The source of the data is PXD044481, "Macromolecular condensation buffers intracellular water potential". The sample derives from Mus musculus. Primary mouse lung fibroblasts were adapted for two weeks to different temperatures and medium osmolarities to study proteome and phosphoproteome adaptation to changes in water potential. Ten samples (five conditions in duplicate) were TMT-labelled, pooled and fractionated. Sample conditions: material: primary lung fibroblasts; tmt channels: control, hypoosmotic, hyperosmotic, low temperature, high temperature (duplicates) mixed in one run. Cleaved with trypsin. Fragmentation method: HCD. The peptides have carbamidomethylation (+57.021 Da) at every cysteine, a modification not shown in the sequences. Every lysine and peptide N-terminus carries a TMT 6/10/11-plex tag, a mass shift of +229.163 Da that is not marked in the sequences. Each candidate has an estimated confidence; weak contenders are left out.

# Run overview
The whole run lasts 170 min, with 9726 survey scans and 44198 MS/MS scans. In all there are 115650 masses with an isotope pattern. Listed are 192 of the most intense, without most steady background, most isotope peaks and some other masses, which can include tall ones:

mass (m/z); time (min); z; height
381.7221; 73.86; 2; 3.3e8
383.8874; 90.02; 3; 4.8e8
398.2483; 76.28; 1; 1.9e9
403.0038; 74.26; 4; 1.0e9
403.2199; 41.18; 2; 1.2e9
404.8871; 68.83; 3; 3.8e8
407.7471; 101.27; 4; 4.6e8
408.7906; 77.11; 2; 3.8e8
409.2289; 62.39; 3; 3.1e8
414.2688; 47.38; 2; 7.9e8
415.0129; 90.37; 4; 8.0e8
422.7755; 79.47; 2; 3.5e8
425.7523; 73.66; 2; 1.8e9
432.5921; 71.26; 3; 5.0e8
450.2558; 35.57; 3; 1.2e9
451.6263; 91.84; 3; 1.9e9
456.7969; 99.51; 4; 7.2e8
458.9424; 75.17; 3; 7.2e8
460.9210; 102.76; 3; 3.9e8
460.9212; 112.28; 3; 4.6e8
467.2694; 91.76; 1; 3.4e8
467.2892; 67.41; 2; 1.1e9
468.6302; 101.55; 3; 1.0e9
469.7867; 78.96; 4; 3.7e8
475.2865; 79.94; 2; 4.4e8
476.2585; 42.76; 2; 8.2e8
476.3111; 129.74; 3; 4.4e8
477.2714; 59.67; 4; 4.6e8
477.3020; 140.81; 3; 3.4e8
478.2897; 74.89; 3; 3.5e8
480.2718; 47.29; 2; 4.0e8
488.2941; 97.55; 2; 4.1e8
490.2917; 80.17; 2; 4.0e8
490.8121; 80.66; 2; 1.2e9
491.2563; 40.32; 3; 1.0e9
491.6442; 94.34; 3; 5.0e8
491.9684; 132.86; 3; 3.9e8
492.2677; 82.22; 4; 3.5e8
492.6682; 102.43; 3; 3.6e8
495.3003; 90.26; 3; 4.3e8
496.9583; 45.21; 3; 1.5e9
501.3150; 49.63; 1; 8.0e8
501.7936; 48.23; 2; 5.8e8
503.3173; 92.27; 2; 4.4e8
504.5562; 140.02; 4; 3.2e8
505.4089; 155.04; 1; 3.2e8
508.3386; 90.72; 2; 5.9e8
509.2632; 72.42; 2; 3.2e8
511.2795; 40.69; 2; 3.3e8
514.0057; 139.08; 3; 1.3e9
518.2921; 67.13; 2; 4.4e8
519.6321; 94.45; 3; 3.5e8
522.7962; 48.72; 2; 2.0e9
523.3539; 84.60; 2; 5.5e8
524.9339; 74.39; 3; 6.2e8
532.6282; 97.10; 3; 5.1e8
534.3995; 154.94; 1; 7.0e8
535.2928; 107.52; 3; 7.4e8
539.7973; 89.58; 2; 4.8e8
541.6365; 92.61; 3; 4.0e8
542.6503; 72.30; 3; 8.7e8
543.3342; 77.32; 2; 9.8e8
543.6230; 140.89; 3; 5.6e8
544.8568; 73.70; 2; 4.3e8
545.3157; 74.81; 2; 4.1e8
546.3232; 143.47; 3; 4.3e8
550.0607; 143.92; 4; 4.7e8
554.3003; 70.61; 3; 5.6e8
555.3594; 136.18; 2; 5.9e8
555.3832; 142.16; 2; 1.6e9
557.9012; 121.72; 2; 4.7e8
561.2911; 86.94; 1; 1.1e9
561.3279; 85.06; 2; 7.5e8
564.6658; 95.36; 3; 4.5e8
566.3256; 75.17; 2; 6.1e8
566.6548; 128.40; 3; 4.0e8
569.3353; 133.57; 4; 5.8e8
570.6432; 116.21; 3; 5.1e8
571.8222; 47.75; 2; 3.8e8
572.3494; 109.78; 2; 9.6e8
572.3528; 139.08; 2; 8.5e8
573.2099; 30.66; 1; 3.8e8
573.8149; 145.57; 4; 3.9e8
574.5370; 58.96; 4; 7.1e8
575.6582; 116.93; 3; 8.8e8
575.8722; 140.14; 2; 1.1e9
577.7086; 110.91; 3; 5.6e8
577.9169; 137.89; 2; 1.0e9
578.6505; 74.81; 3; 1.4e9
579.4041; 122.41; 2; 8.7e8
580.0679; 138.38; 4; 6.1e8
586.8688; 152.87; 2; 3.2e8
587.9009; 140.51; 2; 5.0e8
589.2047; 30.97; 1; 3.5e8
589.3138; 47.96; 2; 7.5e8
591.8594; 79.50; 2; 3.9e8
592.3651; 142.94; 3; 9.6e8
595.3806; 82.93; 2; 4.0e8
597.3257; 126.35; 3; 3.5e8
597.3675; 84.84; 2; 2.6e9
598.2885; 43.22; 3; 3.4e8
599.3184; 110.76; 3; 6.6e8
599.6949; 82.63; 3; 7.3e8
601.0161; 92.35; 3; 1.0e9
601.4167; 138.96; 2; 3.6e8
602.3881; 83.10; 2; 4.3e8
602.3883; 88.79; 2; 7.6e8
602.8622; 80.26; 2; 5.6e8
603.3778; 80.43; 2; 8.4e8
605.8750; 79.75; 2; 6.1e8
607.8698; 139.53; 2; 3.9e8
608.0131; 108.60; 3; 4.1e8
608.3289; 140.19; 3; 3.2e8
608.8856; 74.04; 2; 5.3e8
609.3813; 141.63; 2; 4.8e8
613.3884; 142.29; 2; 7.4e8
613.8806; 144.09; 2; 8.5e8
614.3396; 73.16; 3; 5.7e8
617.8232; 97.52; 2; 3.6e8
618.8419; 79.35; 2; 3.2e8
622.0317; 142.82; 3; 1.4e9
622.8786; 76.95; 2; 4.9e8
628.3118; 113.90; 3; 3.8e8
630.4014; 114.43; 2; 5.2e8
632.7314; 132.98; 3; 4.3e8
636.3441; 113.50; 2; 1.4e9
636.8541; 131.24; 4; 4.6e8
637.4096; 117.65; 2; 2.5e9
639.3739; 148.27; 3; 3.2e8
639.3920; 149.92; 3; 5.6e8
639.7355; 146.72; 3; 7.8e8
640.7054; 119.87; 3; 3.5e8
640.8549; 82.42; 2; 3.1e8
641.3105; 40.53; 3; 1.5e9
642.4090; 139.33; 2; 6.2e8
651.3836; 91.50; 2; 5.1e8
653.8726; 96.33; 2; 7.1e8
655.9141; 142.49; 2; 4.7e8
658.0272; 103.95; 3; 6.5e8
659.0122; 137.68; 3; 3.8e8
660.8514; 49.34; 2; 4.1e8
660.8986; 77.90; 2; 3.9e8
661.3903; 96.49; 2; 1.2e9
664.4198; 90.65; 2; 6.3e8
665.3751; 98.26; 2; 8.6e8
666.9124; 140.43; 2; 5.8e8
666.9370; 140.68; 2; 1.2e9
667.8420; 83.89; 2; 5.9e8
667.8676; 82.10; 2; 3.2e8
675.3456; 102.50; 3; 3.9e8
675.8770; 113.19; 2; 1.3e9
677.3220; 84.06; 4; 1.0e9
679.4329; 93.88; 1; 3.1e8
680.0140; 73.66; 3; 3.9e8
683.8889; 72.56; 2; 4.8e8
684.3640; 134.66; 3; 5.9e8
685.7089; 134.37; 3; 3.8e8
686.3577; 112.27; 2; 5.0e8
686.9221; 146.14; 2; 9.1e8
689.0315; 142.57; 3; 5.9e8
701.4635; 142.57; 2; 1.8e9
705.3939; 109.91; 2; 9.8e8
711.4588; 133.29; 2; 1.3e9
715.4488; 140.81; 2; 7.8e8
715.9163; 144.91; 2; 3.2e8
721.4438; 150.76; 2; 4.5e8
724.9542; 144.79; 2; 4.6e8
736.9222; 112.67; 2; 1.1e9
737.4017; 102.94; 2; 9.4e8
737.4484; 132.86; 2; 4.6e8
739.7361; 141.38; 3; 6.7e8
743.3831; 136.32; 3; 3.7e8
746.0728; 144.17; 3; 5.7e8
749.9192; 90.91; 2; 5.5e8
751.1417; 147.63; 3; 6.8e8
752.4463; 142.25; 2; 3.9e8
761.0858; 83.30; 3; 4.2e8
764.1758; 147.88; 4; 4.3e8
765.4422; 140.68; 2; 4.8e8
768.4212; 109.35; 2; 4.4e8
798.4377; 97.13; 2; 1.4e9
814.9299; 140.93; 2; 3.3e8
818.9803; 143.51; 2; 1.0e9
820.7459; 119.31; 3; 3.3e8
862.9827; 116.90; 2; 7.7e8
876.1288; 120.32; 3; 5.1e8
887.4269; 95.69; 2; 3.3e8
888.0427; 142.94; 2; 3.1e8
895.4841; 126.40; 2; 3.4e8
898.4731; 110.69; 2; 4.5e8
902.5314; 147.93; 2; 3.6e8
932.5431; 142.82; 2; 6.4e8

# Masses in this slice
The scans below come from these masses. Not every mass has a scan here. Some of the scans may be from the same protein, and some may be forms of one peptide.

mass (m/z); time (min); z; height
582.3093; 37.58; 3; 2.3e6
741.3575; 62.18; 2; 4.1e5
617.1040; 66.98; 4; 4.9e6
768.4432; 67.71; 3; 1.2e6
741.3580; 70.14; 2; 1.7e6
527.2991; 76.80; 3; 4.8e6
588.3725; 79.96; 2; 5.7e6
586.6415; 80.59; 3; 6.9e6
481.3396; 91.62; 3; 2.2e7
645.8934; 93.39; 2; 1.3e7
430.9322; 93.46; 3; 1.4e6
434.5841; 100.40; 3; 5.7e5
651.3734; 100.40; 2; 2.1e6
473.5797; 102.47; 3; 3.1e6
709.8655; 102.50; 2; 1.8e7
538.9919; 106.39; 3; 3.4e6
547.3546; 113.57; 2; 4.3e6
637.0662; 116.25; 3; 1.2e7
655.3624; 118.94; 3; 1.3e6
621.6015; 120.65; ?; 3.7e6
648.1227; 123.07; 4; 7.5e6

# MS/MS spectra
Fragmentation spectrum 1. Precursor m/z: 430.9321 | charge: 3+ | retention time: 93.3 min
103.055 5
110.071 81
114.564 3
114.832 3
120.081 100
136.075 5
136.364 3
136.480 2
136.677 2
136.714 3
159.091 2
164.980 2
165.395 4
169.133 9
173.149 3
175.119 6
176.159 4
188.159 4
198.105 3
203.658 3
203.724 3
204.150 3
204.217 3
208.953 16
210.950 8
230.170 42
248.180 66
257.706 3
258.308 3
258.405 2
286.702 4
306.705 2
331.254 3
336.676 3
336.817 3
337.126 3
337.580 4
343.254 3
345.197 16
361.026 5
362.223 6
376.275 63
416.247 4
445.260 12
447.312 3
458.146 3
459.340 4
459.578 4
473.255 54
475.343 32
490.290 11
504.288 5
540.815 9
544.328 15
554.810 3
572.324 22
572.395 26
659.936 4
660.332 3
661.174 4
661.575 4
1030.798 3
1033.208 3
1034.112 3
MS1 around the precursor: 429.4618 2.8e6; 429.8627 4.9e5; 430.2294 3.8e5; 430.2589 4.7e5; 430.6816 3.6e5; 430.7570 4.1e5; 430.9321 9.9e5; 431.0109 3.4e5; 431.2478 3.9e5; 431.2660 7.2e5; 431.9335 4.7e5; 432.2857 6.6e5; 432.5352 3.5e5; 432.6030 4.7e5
Call: DQVFPVK (prob. 0.98)
Fragment ions:
- 376.275: y1+
- 475.343: y2+
- 572.395: y3+
- 286.702: y3++
- 345.197: b1+
- 473.255: b2+
- 572.324: b3+
- 445.260: a2+
- 544.328: a3+
- 120.081: immonium F
- 230.170: cleaved tag

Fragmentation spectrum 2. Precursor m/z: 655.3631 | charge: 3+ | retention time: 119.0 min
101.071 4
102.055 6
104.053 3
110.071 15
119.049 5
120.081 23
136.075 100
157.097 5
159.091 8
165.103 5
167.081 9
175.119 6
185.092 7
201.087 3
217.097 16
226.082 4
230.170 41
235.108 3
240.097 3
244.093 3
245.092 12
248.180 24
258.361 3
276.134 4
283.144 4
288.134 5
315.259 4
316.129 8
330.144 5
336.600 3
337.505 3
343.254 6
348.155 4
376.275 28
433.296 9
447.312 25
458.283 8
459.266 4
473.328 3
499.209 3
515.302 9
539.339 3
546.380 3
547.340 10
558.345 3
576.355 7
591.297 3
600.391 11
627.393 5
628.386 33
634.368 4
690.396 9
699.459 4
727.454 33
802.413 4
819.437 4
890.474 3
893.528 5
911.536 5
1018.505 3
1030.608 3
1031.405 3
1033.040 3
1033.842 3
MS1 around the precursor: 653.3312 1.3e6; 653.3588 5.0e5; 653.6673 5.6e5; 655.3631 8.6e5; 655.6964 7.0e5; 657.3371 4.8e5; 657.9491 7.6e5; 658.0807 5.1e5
Call: LDGLVPSYAENEAK (prob. 0.99)
Fragment ions:
- 376.275: y1+
- 447.312: y2+
- 576.355: y3+
- 690.396: y4+
- 819.437: y5+
- 890.474: y6+
- 343.254: b1+
- 458.283: b2+
- 515.302: b3+
- 628.386: b4+
- 727.454: b5+
- 911.536: b7+
- 558.345: y3-H2O+
- 802.413: y5-NH3+
- 893.528: b7-H2O+
- 315.259: a1+
- 600.391: a4+
- 699.459: a5+
- 157.097: int(PS-CO)
- 167.081: int(PS-H2O)
- 185.092: int(PS)
- 201.087: int(AE)
- 226.082: int(EN-H2O)
- 235.108: int(YA)
- 244.093: int(EN)
- 330.144: int(PSY-H2O)
- 348.155: int(PSY)
- 102.055: immonium E
- 136.075: immonium Y
- 230.170: cleaved tag

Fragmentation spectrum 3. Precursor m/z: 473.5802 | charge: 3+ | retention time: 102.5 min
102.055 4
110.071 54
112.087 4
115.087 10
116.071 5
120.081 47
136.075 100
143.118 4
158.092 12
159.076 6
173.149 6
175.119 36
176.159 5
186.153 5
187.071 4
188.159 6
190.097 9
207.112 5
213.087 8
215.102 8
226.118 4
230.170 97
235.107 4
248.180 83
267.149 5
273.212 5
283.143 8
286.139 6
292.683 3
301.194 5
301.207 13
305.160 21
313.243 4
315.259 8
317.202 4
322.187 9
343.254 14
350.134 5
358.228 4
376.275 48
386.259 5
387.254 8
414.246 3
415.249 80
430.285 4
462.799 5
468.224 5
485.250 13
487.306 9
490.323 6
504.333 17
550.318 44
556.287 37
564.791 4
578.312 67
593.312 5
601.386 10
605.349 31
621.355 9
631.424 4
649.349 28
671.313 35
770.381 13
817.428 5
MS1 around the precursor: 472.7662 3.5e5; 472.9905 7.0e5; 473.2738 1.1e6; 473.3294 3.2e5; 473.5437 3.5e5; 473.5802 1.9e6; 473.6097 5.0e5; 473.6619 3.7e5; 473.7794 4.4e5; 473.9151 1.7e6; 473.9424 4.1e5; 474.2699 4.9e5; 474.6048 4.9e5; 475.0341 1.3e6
Call: ANYAVDAYFR (prob. 0.99)
Fragment ions:
- 175.119: y1+
- 322.187: y2+
- 485.250: y3+
- 556.287: y4+
- 671.313: y5+
- 770.381: y6+
- 301.207: b1+
- 415.249: b2+
- 578.312: b3+
- 649.349: b4+
- 158.092: y1-NH3+
- 305.160: y2-NH3+
- 468.224: y3-NH3+
- 273.212: a1+
- 387.254: a2+
- 550.318: a3+
- 621.355: a4+
- 159.076: int(DA-CO)
- 187.071: int(DA)
- 207.112: int(YA-CO)
- 215.102: int(VD)
- 235.107: int(YA)
- 286.139: int(AVD)
- 350.134: int(DAY)
- 112.087: immonium R-NH3
- 120.081: immonium F
- 136.075: immonium Y
- 230.170: cleaved tag

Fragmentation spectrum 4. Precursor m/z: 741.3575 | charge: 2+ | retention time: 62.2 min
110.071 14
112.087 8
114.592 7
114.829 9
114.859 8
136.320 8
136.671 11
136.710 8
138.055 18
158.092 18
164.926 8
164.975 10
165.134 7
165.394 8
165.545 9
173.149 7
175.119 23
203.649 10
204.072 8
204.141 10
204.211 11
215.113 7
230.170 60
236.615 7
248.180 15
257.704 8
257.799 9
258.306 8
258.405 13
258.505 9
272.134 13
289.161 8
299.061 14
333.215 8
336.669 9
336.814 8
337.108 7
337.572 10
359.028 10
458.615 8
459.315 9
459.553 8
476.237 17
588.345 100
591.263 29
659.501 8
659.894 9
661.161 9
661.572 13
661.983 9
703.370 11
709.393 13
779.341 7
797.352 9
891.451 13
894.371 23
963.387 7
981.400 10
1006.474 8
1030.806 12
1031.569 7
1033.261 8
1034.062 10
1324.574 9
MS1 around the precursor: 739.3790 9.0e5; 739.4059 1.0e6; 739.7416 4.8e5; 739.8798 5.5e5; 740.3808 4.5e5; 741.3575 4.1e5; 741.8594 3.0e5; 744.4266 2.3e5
Call: MDDSTN(deam)SLVGGR (prob. 0.99)
Fragment ions:
- 175.119: y1+
- 289.161: y3+
- 588.345: y6+
- 703.370: y7+
- 891.451: y9+
- 1006.474: y10+
- 476.237: b2+
- 591.263: b3+
- 779.341: b5+
- 894.371: b6+
- 981.400: b7+
- 158.092: y1-NH3+
- 215.113: y2-NH3+
- 272.134: y3-NH3+
- 963.387: b7-H2O+
- 333.215: a1+
- 112.087: immonium R-NH3
- 230.170: cleaved tag

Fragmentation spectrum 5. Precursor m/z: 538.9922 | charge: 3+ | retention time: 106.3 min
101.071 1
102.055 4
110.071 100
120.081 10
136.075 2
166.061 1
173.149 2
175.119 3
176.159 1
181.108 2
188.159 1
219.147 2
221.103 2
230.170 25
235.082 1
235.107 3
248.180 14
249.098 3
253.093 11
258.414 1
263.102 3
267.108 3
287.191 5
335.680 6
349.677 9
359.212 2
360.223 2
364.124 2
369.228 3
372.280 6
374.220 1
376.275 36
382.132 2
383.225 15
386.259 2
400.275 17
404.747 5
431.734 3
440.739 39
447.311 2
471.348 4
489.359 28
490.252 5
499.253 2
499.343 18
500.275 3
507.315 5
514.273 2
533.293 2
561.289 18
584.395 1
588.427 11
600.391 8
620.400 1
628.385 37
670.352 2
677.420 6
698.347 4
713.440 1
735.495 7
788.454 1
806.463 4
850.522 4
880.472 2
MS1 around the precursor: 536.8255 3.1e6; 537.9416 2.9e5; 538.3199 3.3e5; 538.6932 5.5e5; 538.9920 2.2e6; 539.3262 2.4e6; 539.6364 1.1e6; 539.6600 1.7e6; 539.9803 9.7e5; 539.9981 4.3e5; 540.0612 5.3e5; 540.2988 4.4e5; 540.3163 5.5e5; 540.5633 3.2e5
Call: GIVEHDFVIK (prob. 0.99)
Fragment ions:
- 376.275: y1+
- 489.359: y2+
- 588.427: y3+
- 735.495: y4+
- 850.522: y5+
- 287.191: b1+
- 400.275: b2+
- 499.343: b3+
- 628.385: b4+
- 383.225: b5++
- 880.472: b6+
- 440.739: b6++
- 514.273: b7++
- 374.220: b5-H2O++
- 431.734: b6-H2O++
- 372.280: a2+
- 471.348: a3+
- 600.391: a4+
- 235.107: int(DF-CO)
- 249.098: int(EH-H2O)
- 253.093: int(HD)
- 263.102: int(DF)
- 267.108: int(EH)
- 364.124: int(EHD-H2O)
- 382.132: int(EHD)
- 102.055: immonium E
- 110.071: immonium H
- 120.081: immonium F
- 230.170: cleaved tag
Another precursor seems to contribute: EMAHLEGLMK (3+), giving b2+ 490.252, y2+ 507.315, b3+ 561.289, y3+ 620.400, y4+ 677.420, b4+ 698.347, y5+ 806.463

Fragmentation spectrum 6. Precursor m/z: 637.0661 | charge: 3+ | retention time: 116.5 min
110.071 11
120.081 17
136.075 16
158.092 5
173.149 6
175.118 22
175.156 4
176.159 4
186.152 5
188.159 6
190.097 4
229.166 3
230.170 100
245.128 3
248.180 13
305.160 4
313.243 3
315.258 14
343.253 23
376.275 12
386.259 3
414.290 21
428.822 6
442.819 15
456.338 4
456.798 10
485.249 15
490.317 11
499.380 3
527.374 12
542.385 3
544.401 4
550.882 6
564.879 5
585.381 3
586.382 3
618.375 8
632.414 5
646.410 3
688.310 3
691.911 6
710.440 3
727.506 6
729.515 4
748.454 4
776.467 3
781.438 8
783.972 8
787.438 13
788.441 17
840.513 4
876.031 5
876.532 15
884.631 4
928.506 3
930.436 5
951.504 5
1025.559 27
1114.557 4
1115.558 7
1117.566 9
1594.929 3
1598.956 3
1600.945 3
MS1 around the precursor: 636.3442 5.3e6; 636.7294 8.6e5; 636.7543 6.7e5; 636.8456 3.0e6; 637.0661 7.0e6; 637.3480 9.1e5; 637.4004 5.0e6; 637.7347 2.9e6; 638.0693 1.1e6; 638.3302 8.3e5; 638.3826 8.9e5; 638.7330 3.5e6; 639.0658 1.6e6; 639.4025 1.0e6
Call: LAIKPFYQNK (prob. 0.99)
Fragment ions:
- 376.275: y1+
- 490.317: y2+
- 618.375: y3+
- 781.438: y4+
- 928.506: y5+
- 1025.559: y6+
- 691.911: y7++
- 748.454: y8++
- 783.972: y9++
- 343.253: b1+
- 414.290: b2+
- 527.374: b3+
- 884.631: b4+
- 442.819: b4++
- 564.879: b6++
- 646.410: b7++
- 710.440: b8++
- 315.258: a1+
- 499.380: a3+
- 542.385: int(AIK)
- 120.081: immonium F
- 136.075: immonium Y
- 230.170: cleaved tag

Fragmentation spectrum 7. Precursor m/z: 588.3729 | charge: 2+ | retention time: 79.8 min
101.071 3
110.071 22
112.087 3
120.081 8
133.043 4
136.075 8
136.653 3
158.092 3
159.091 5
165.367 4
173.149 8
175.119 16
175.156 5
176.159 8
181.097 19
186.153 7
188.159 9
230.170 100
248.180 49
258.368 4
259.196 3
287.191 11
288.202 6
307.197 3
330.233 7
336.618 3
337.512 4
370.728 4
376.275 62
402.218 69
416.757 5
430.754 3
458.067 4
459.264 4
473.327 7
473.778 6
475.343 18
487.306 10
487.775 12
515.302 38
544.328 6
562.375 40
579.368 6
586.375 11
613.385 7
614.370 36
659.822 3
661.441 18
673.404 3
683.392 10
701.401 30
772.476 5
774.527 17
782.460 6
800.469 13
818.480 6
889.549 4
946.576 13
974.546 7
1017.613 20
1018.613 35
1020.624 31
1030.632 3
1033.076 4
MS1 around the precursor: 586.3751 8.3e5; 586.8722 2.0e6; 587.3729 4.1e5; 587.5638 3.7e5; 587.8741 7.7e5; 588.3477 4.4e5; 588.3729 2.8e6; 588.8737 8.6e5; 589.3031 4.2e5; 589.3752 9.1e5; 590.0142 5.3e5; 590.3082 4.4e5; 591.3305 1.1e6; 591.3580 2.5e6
Call: GDLVSVK (prob. 0.99)
Fragment ions:
- 376.275: y1+
- 475.343: y2+
- 562.375: y3+
- 661.441: y4+
- 774.527: y5+
- 889.549: y6+
- 287.191: b1+
- 402.218: b2+
- 515.302: b3+
- 614.370: b4+
- 701.401: b5+
- 800.469: b6+
- 683.392: b5-H2O+
- 782.460: b6-H2O+
- 259.196: a1+
- 487.306: a3+
- 586.375: a4+
- 673.404: a5+
- 772.476: a6+
- 579.368: precursor-H2O++
- 230.170: cleaved tag

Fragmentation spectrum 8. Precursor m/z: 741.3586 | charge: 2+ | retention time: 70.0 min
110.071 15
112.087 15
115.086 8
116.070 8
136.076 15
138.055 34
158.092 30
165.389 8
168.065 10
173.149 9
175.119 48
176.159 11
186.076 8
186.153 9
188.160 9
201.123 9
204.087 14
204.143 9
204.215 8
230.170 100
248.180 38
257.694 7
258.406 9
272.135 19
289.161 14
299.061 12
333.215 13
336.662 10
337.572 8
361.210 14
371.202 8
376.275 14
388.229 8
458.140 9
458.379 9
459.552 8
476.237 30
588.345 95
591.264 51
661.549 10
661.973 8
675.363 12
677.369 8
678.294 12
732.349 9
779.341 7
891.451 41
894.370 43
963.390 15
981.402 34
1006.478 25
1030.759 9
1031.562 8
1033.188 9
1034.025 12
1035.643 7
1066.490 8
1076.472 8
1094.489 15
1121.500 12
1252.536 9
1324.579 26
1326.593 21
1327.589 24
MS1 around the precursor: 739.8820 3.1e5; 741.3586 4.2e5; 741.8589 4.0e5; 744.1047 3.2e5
Same precursor as scan 4, but 8 min later. The peaks in common include scan 4's b5+, b6+, b7+, y1+, y3+, y6+, y9+ and y10+.
Call: MDDSTN(deam)SLVGGR (prob. 0.99)
Fragment ions:
- 175.119: y1+
- 289.161: y3+
- 388.229: y4+
- 588.345: y6+
- 891.451: y9+
- 1006.478: y10+
- 1121.500: y11+
- 361.210: b1+
- 476.237: b2+
- 591.264: b3+
- 678.294: b4+
- 779.341: b5+
- 894.370: b6+
- 981.402: b7+
- 1094.489: b8+
- 158.092: y1-NH3+
- 272.135: y3-NH3+
- 371.202: y4-NH3+
- 963.390: b7-H2O+
- 1076.472: b8-H2O+
- 333.215: a1+
- 1066.490: a8+
- 732.349: precursor-H2O++
- 201.123: int(SL)
- 112.087: immonium R-NH3
- 230.170: cleaved tag

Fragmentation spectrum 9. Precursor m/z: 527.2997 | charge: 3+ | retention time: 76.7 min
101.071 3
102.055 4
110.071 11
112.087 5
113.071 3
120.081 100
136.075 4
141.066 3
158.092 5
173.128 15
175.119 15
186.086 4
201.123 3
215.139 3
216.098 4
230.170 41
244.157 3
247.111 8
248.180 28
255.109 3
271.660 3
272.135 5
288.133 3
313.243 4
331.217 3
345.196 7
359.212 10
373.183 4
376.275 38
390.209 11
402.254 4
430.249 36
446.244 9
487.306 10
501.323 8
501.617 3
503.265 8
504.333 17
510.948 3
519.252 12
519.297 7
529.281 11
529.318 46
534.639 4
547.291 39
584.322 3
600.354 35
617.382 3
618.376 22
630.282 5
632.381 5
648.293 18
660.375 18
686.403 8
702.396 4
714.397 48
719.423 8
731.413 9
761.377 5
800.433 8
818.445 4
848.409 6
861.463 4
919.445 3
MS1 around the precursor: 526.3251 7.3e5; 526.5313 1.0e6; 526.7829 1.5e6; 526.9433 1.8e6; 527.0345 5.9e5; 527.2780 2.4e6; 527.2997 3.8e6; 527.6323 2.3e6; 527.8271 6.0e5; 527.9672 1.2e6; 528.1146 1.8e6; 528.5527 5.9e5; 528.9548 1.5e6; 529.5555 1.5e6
Call: EAVANFTNQK (prob. 0.99)
Fragment ions:
- 376.275: y1+
- 504.333: y2+
- 618.376: y3+
- 719.423: y4+
- 359.212: b1+
- 430.249: b2+
- 529.318: b3+
- 600.354: b4+
- 714.397: b5+
- 861.463: b6+
- 487.306: y2-NH3+
- 244.157: y2-NH3++
- 702.396: y4-NH3+
- 331.217: a1+
- 402.254: a2+
- 501.323: a3+
- 686.403: a5+
- 158.092: int(AN-CO)
- 186.086: int(AN)
- 216.098: int(TN)
- 101.071: immonium Q
- 102.055: immonium E
- 120.081: immonium F
- 230.170: cleaved tag
Another precursor seems to contribute: DTTIASLEETNR (3+), giving y1+ 175.119, y3+ 390.209, b2+ 446.244, y4+ 519.252, b3+ 547.291, y5+ 648.293, b4+ 660.375, b5+ 731.413, y6+ 761.377, b6+ 818.445, y7+ 848.409, y8+ 919.445

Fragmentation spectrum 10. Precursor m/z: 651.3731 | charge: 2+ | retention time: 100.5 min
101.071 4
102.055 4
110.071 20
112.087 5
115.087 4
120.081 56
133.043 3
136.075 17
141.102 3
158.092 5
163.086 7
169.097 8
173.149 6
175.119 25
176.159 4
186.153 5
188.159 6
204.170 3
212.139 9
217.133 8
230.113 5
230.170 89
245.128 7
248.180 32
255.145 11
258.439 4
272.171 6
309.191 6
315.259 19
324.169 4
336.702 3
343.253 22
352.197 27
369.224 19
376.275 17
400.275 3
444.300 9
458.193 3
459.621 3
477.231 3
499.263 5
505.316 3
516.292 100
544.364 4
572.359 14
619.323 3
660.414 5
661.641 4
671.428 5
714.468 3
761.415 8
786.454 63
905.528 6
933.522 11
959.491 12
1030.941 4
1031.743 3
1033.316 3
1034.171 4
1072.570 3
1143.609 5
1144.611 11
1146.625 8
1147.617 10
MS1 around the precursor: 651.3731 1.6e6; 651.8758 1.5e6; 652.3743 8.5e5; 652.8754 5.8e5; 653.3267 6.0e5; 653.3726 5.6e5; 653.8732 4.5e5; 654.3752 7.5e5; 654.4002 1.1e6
Call: ITQVDFPPR (prob. 0.99)
Fragment ions:
- 175.119: y1+
- 272.171: y2+
- 369.224: y3+
- 516.292: y4+
- 959.491: y8+
- 343.253: b1+
- 444.300: b2+
- 572.359: b3+
- 671.428: b4+
- 786.454: b5+
- 933.522: b6+
- 158.092: y1-NH3+
- 255.145: y2-NH3+
- 352.197: y3-NH3+
- 499.263: y4-NH3+
- 315.259: a1+
- 544.364: a3+
- 905.528: a6+
- 217.133: int(FP-CO)
- 230.113: int(TQ)
- 245.128: int(FP)
- 101.071: immonium Q
- 112.087: immonium R-NH3
- 120.081: immonium F
- 230.170: cleaved tag

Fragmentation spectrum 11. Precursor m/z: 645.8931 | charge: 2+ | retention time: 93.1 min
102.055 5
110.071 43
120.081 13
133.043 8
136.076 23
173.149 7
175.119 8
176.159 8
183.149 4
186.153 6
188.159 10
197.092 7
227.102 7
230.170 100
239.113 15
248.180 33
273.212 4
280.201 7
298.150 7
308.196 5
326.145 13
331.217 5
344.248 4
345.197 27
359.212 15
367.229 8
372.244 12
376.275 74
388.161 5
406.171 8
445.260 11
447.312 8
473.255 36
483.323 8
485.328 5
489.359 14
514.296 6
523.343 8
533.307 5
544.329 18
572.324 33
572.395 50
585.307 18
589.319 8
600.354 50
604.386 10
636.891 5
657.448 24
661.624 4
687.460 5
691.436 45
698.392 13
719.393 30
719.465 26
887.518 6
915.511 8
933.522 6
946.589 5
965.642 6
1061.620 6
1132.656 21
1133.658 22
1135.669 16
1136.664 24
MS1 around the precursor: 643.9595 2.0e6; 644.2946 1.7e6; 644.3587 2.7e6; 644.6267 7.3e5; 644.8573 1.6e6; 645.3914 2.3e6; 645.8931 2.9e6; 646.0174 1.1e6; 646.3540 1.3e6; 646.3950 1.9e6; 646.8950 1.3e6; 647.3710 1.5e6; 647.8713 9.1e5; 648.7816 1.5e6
The same neutral mass as scan 1, in a different charge state and at about the same time. Recurring here: scan 1's b1+, b2+, b3+, y1+ and y3+.
Call: DQVFPVK (prob. 0.95)
Fragment ions:
- 376.275: y1+
- 572.395: y3+
- 719.465: y4+
- 946.589: y6+
- 345.197: b1+
- 473.255: b2+
- 572.324: b3+
- 719.393: b4+
- 915.511: b6+
- 445.260: a2+
- 544.329: a3+
- 887.518: a6+
- 636.891: precursor-H2O++
- 120.081: immonium F
- 230.170: cleaved tag

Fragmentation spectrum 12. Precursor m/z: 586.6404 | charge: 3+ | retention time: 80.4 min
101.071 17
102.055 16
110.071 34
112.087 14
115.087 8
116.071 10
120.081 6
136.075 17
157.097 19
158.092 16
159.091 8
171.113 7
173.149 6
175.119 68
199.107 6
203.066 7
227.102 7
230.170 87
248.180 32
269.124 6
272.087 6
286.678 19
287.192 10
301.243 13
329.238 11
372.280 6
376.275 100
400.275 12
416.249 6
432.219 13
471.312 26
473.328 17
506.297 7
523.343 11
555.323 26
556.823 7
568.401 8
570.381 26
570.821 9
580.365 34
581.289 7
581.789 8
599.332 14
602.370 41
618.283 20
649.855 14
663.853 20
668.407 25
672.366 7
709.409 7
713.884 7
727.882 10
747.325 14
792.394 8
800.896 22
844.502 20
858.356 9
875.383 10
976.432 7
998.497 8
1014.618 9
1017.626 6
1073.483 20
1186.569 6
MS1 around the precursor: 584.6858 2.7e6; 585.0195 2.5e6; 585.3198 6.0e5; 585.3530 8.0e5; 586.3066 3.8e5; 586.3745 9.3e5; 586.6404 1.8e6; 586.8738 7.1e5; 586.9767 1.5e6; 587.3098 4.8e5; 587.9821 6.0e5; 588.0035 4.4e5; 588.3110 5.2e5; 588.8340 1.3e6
Call: WRLPTQEGEQER (prob. 0.99)
Fragment ions:
- 175.119: y1+
- 432.219: y3+
- 618.283: y5+
- 747.325: y6+
- 875.383: y7+
- 976.432: y8+
- 1073.483: y9+
- 1186.569: y10+
- 416.249: b1+
- 286.678: b2++
- 506.297: b6++
- 570.821: b7++
- 599.332: b8++
- 663.853: b9++
- 727.882: b10++
- 158.092: y1-NH3+
- 858.356: y7-NH3+
- 555.323: b2-NH3+
- 668.407: b3-NH3+
- 101.071: immonium Q
- 102.055: immonium E
- 112.087: immonium R-NH3
- 159.091: immonium W
- 230.170: cleaved tag

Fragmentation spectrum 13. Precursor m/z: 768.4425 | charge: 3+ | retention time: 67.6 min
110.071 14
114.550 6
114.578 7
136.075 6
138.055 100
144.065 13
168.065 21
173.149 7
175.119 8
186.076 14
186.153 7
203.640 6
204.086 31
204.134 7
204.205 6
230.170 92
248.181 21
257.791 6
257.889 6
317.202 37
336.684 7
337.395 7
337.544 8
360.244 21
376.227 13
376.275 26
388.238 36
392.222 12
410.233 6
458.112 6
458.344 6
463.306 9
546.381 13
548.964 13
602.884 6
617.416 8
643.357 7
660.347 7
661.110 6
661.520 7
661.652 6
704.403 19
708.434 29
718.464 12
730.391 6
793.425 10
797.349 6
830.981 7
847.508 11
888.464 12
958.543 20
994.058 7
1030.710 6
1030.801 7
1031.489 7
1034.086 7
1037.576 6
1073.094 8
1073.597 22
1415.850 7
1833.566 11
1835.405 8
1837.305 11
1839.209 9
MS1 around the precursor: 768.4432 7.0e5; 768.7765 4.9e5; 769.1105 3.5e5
Call: SAPSASGTPNKETAGLK (prob. 0.99)
Fragment ions:
- 376.275: y1+
- 546.381: y3+
- 617.416: y4+
- 718.464: y5+
- 847.508: y6+
- 602.884: y7++
- 1415.850: y9+
- 708.434: y9++
- 830.981: y12++
- 958.543: y15++
- 994.058: y16++
- 317.202: b1+
- 388.238: b2+
- 643.357: b5+
- 730.391: b6+
- 888.464: b8+
- 793.425: b12++
- 360.244: a2+
- 230.170: cleaved tag

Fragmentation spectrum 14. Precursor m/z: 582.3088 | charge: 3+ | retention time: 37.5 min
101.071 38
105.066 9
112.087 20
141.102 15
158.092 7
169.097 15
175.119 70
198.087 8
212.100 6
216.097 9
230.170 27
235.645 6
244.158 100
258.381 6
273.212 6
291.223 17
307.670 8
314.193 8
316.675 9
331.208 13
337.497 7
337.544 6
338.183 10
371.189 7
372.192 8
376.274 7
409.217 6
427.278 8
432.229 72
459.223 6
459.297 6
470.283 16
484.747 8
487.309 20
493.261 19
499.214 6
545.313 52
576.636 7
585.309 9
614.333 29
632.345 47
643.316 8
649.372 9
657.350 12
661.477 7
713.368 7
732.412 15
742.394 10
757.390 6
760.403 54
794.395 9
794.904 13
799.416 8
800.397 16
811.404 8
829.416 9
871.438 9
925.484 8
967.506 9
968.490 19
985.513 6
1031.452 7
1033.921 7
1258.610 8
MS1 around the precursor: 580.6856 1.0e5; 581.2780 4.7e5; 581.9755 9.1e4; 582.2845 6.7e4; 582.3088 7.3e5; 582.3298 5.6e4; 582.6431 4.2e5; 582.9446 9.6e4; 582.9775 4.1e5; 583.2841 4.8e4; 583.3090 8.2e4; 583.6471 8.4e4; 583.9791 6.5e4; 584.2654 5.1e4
Call: SDISQPASQDGVRR (prob. 0.99)
Fragment ions:
- 175.119: y1+
- 487.309: y4+
- 244.158: y4++
- 409.217: y7++
- 985.513: y9+
- 493.261: y9++
- 657.350: y12++
- 432.229: b2+
- 545.313: b3+
- 632.345: b4+
- 760.403: b5+
- 1258.610: b10+
- 158.092: y1-NH3+
- 314.193: y2-NH3+
- 470.283: y4-NH3+
- 235.645: y4-NH3++
- 585.309: y5-NH3+
- 713.368: y6-NH3+
- 799.416: y7-H2O+
- 800.397: y7-NH3+
- 871.438: y8-NH3+
- 967.506: y9-H2O+
- 968.490: y9-NH3+
- 484.747: y9-NH3++
- 614.333: b4-H2O+
- 742.394: b5-H2O+
- 732.412: a5+
- 576.636: precursor-NH3+++
- 141.102: int(PA-CO)
- 169.097: int(PA)
- 198.087: int(SQ-H2O)
- 216.097: int(SQ)
- 499.214: int(PASQD)
- 101.071: immonium Q
- 112.087: immonium R-NH3
- 230.170: cleaved tag

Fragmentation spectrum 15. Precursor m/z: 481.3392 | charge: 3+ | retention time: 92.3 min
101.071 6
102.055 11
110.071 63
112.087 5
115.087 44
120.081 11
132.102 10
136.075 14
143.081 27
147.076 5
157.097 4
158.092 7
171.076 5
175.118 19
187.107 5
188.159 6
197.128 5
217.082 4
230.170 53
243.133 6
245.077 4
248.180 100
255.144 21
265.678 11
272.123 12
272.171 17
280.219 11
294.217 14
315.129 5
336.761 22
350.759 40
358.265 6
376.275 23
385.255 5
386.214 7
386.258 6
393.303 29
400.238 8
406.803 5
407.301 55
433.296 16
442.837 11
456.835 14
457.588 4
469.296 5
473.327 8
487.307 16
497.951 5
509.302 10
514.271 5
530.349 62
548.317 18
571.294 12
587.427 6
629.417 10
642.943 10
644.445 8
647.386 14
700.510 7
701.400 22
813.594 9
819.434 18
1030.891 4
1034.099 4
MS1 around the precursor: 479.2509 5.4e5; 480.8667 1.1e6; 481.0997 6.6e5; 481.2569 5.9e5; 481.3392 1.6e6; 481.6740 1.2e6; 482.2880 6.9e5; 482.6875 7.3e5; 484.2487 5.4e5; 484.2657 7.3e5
Call: KLLVPGK (prob. 0.99)
Fragment ions:
- 376.275: y1+
- 433.296: y2+
- 530.349: y3+
- 265.678: y3++
- 629.417: y4+
- 587.427: b1+
- 294.217: b1++
- 700.510: b2+
- 350.759: b2++
- 813.594: b3+
- 407.301: b3++
- 456.835: b4++
- 358.265: y1-H2O+
- 230.170: cleaved tag

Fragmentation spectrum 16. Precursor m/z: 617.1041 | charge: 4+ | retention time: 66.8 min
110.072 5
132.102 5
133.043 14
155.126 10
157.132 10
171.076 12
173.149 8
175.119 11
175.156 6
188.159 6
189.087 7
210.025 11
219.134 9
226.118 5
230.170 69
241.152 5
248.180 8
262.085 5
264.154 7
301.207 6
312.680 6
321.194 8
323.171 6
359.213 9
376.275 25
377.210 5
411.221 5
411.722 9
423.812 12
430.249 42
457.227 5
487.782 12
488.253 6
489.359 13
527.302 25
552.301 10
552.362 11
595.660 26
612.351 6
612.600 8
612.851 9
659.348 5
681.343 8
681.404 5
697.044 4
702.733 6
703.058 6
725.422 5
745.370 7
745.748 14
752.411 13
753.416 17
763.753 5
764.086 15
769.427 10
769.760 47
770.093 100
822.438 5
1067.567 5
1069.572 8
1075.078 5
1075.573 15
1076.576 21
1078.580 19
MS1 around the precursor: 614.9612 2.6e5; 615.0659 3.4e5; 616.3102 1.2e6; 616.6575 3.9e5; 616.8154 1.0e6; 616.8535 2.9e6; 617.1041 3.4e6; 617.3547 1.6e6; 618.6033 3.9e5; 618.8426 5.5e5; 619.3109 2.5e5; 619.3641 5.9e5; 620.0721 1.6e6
Call: EEKEEEEQEKLK at M+1 (prob. 0.99)
Fragment ions:
- 376.275: y1+
- 489.359: y2+
- 423.812: y3++
- 552.362: y5++
- 681.404: y7++
- 702.733: y11+++
- 527.302: y11++++
- 359.213: b1+
- 488.253: b2+
- 487.782: b4++
- 552.301: b5++
- 681.343: b7++
- 745.370: b8++
- 659.348: b10+++
- 697.044: b11+++
- 612.351: precursor-H2O++++
- 612.600: precursor-NH3++++
- 230.170: cleaved tag
- 612.851: precursor-NH3++++ isotope

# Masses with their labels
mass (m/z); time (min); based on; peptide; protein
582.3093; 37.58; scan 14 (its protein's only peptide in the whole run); SDISQPASQDGVRR; Fnbp4 (rests on one peptide)
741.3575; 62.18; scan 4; MDDSTN(deam)SLVGGR; Stbd1
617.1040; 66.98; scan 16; EEKEEEEQEKLK at M+1; Cald1
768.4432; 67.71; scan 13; SAPSASGTPNKETAGLK; Cald1
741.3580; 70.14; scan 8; MDDSTN(deam)SLVGGR; Stbd1
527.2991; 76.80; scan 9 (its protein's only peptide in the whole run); EAVANFTNQK; Bmp2k (rests on one peptide)
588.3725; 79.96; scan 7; GDLVSVK; Mrpl9
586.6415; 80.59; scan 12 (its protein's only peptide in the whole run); WRLPTQEGEQER; Slc35f6 (rests on one peptide)
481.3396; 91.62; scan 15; KLLVPGK; Vps29
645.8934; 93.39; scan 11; DQVFPVK; Antxr2
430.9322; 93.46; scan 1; DQVFPVK; Antxr2
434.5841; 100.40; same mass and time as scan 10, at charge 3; ITQVDFPPR; Dync1i2
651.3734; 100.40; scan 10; ITQVDFPPR; Dync1i2
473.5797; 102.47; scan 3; ANYAVDAYFR; Smarca5 (or a close relative)
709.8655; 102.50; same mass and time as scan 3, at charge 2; ANYAVDAYFR; Smarca5 (or a close relative)
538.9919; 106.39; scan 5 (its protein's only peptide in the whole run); GIVEHDFVIK; Gna12 (rests on one peptide)
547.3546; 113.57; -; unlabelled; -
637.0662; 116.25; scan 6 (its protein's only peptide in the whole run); LAIKPFYQNK; Scaf11 (rests on one peptide)
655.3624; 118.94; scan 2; LDGLVPSYAENEAK; Antxr2
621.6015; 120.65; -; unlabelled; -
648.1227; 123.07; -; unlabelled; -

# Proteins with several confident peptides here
- Scans 1, 2 and 11: 2 peptides of Anthrax toxin receptor 2 (Antxr2, Q6DFX2). These scans cover residues 151-164 and 194-200 of its 487 residues.
- Scans 13 and 16: 2 peptides of Caldesmon 1 (Cald1, E9QA15). These scans cover residues 186-197 and 698-714 of its 768 residues.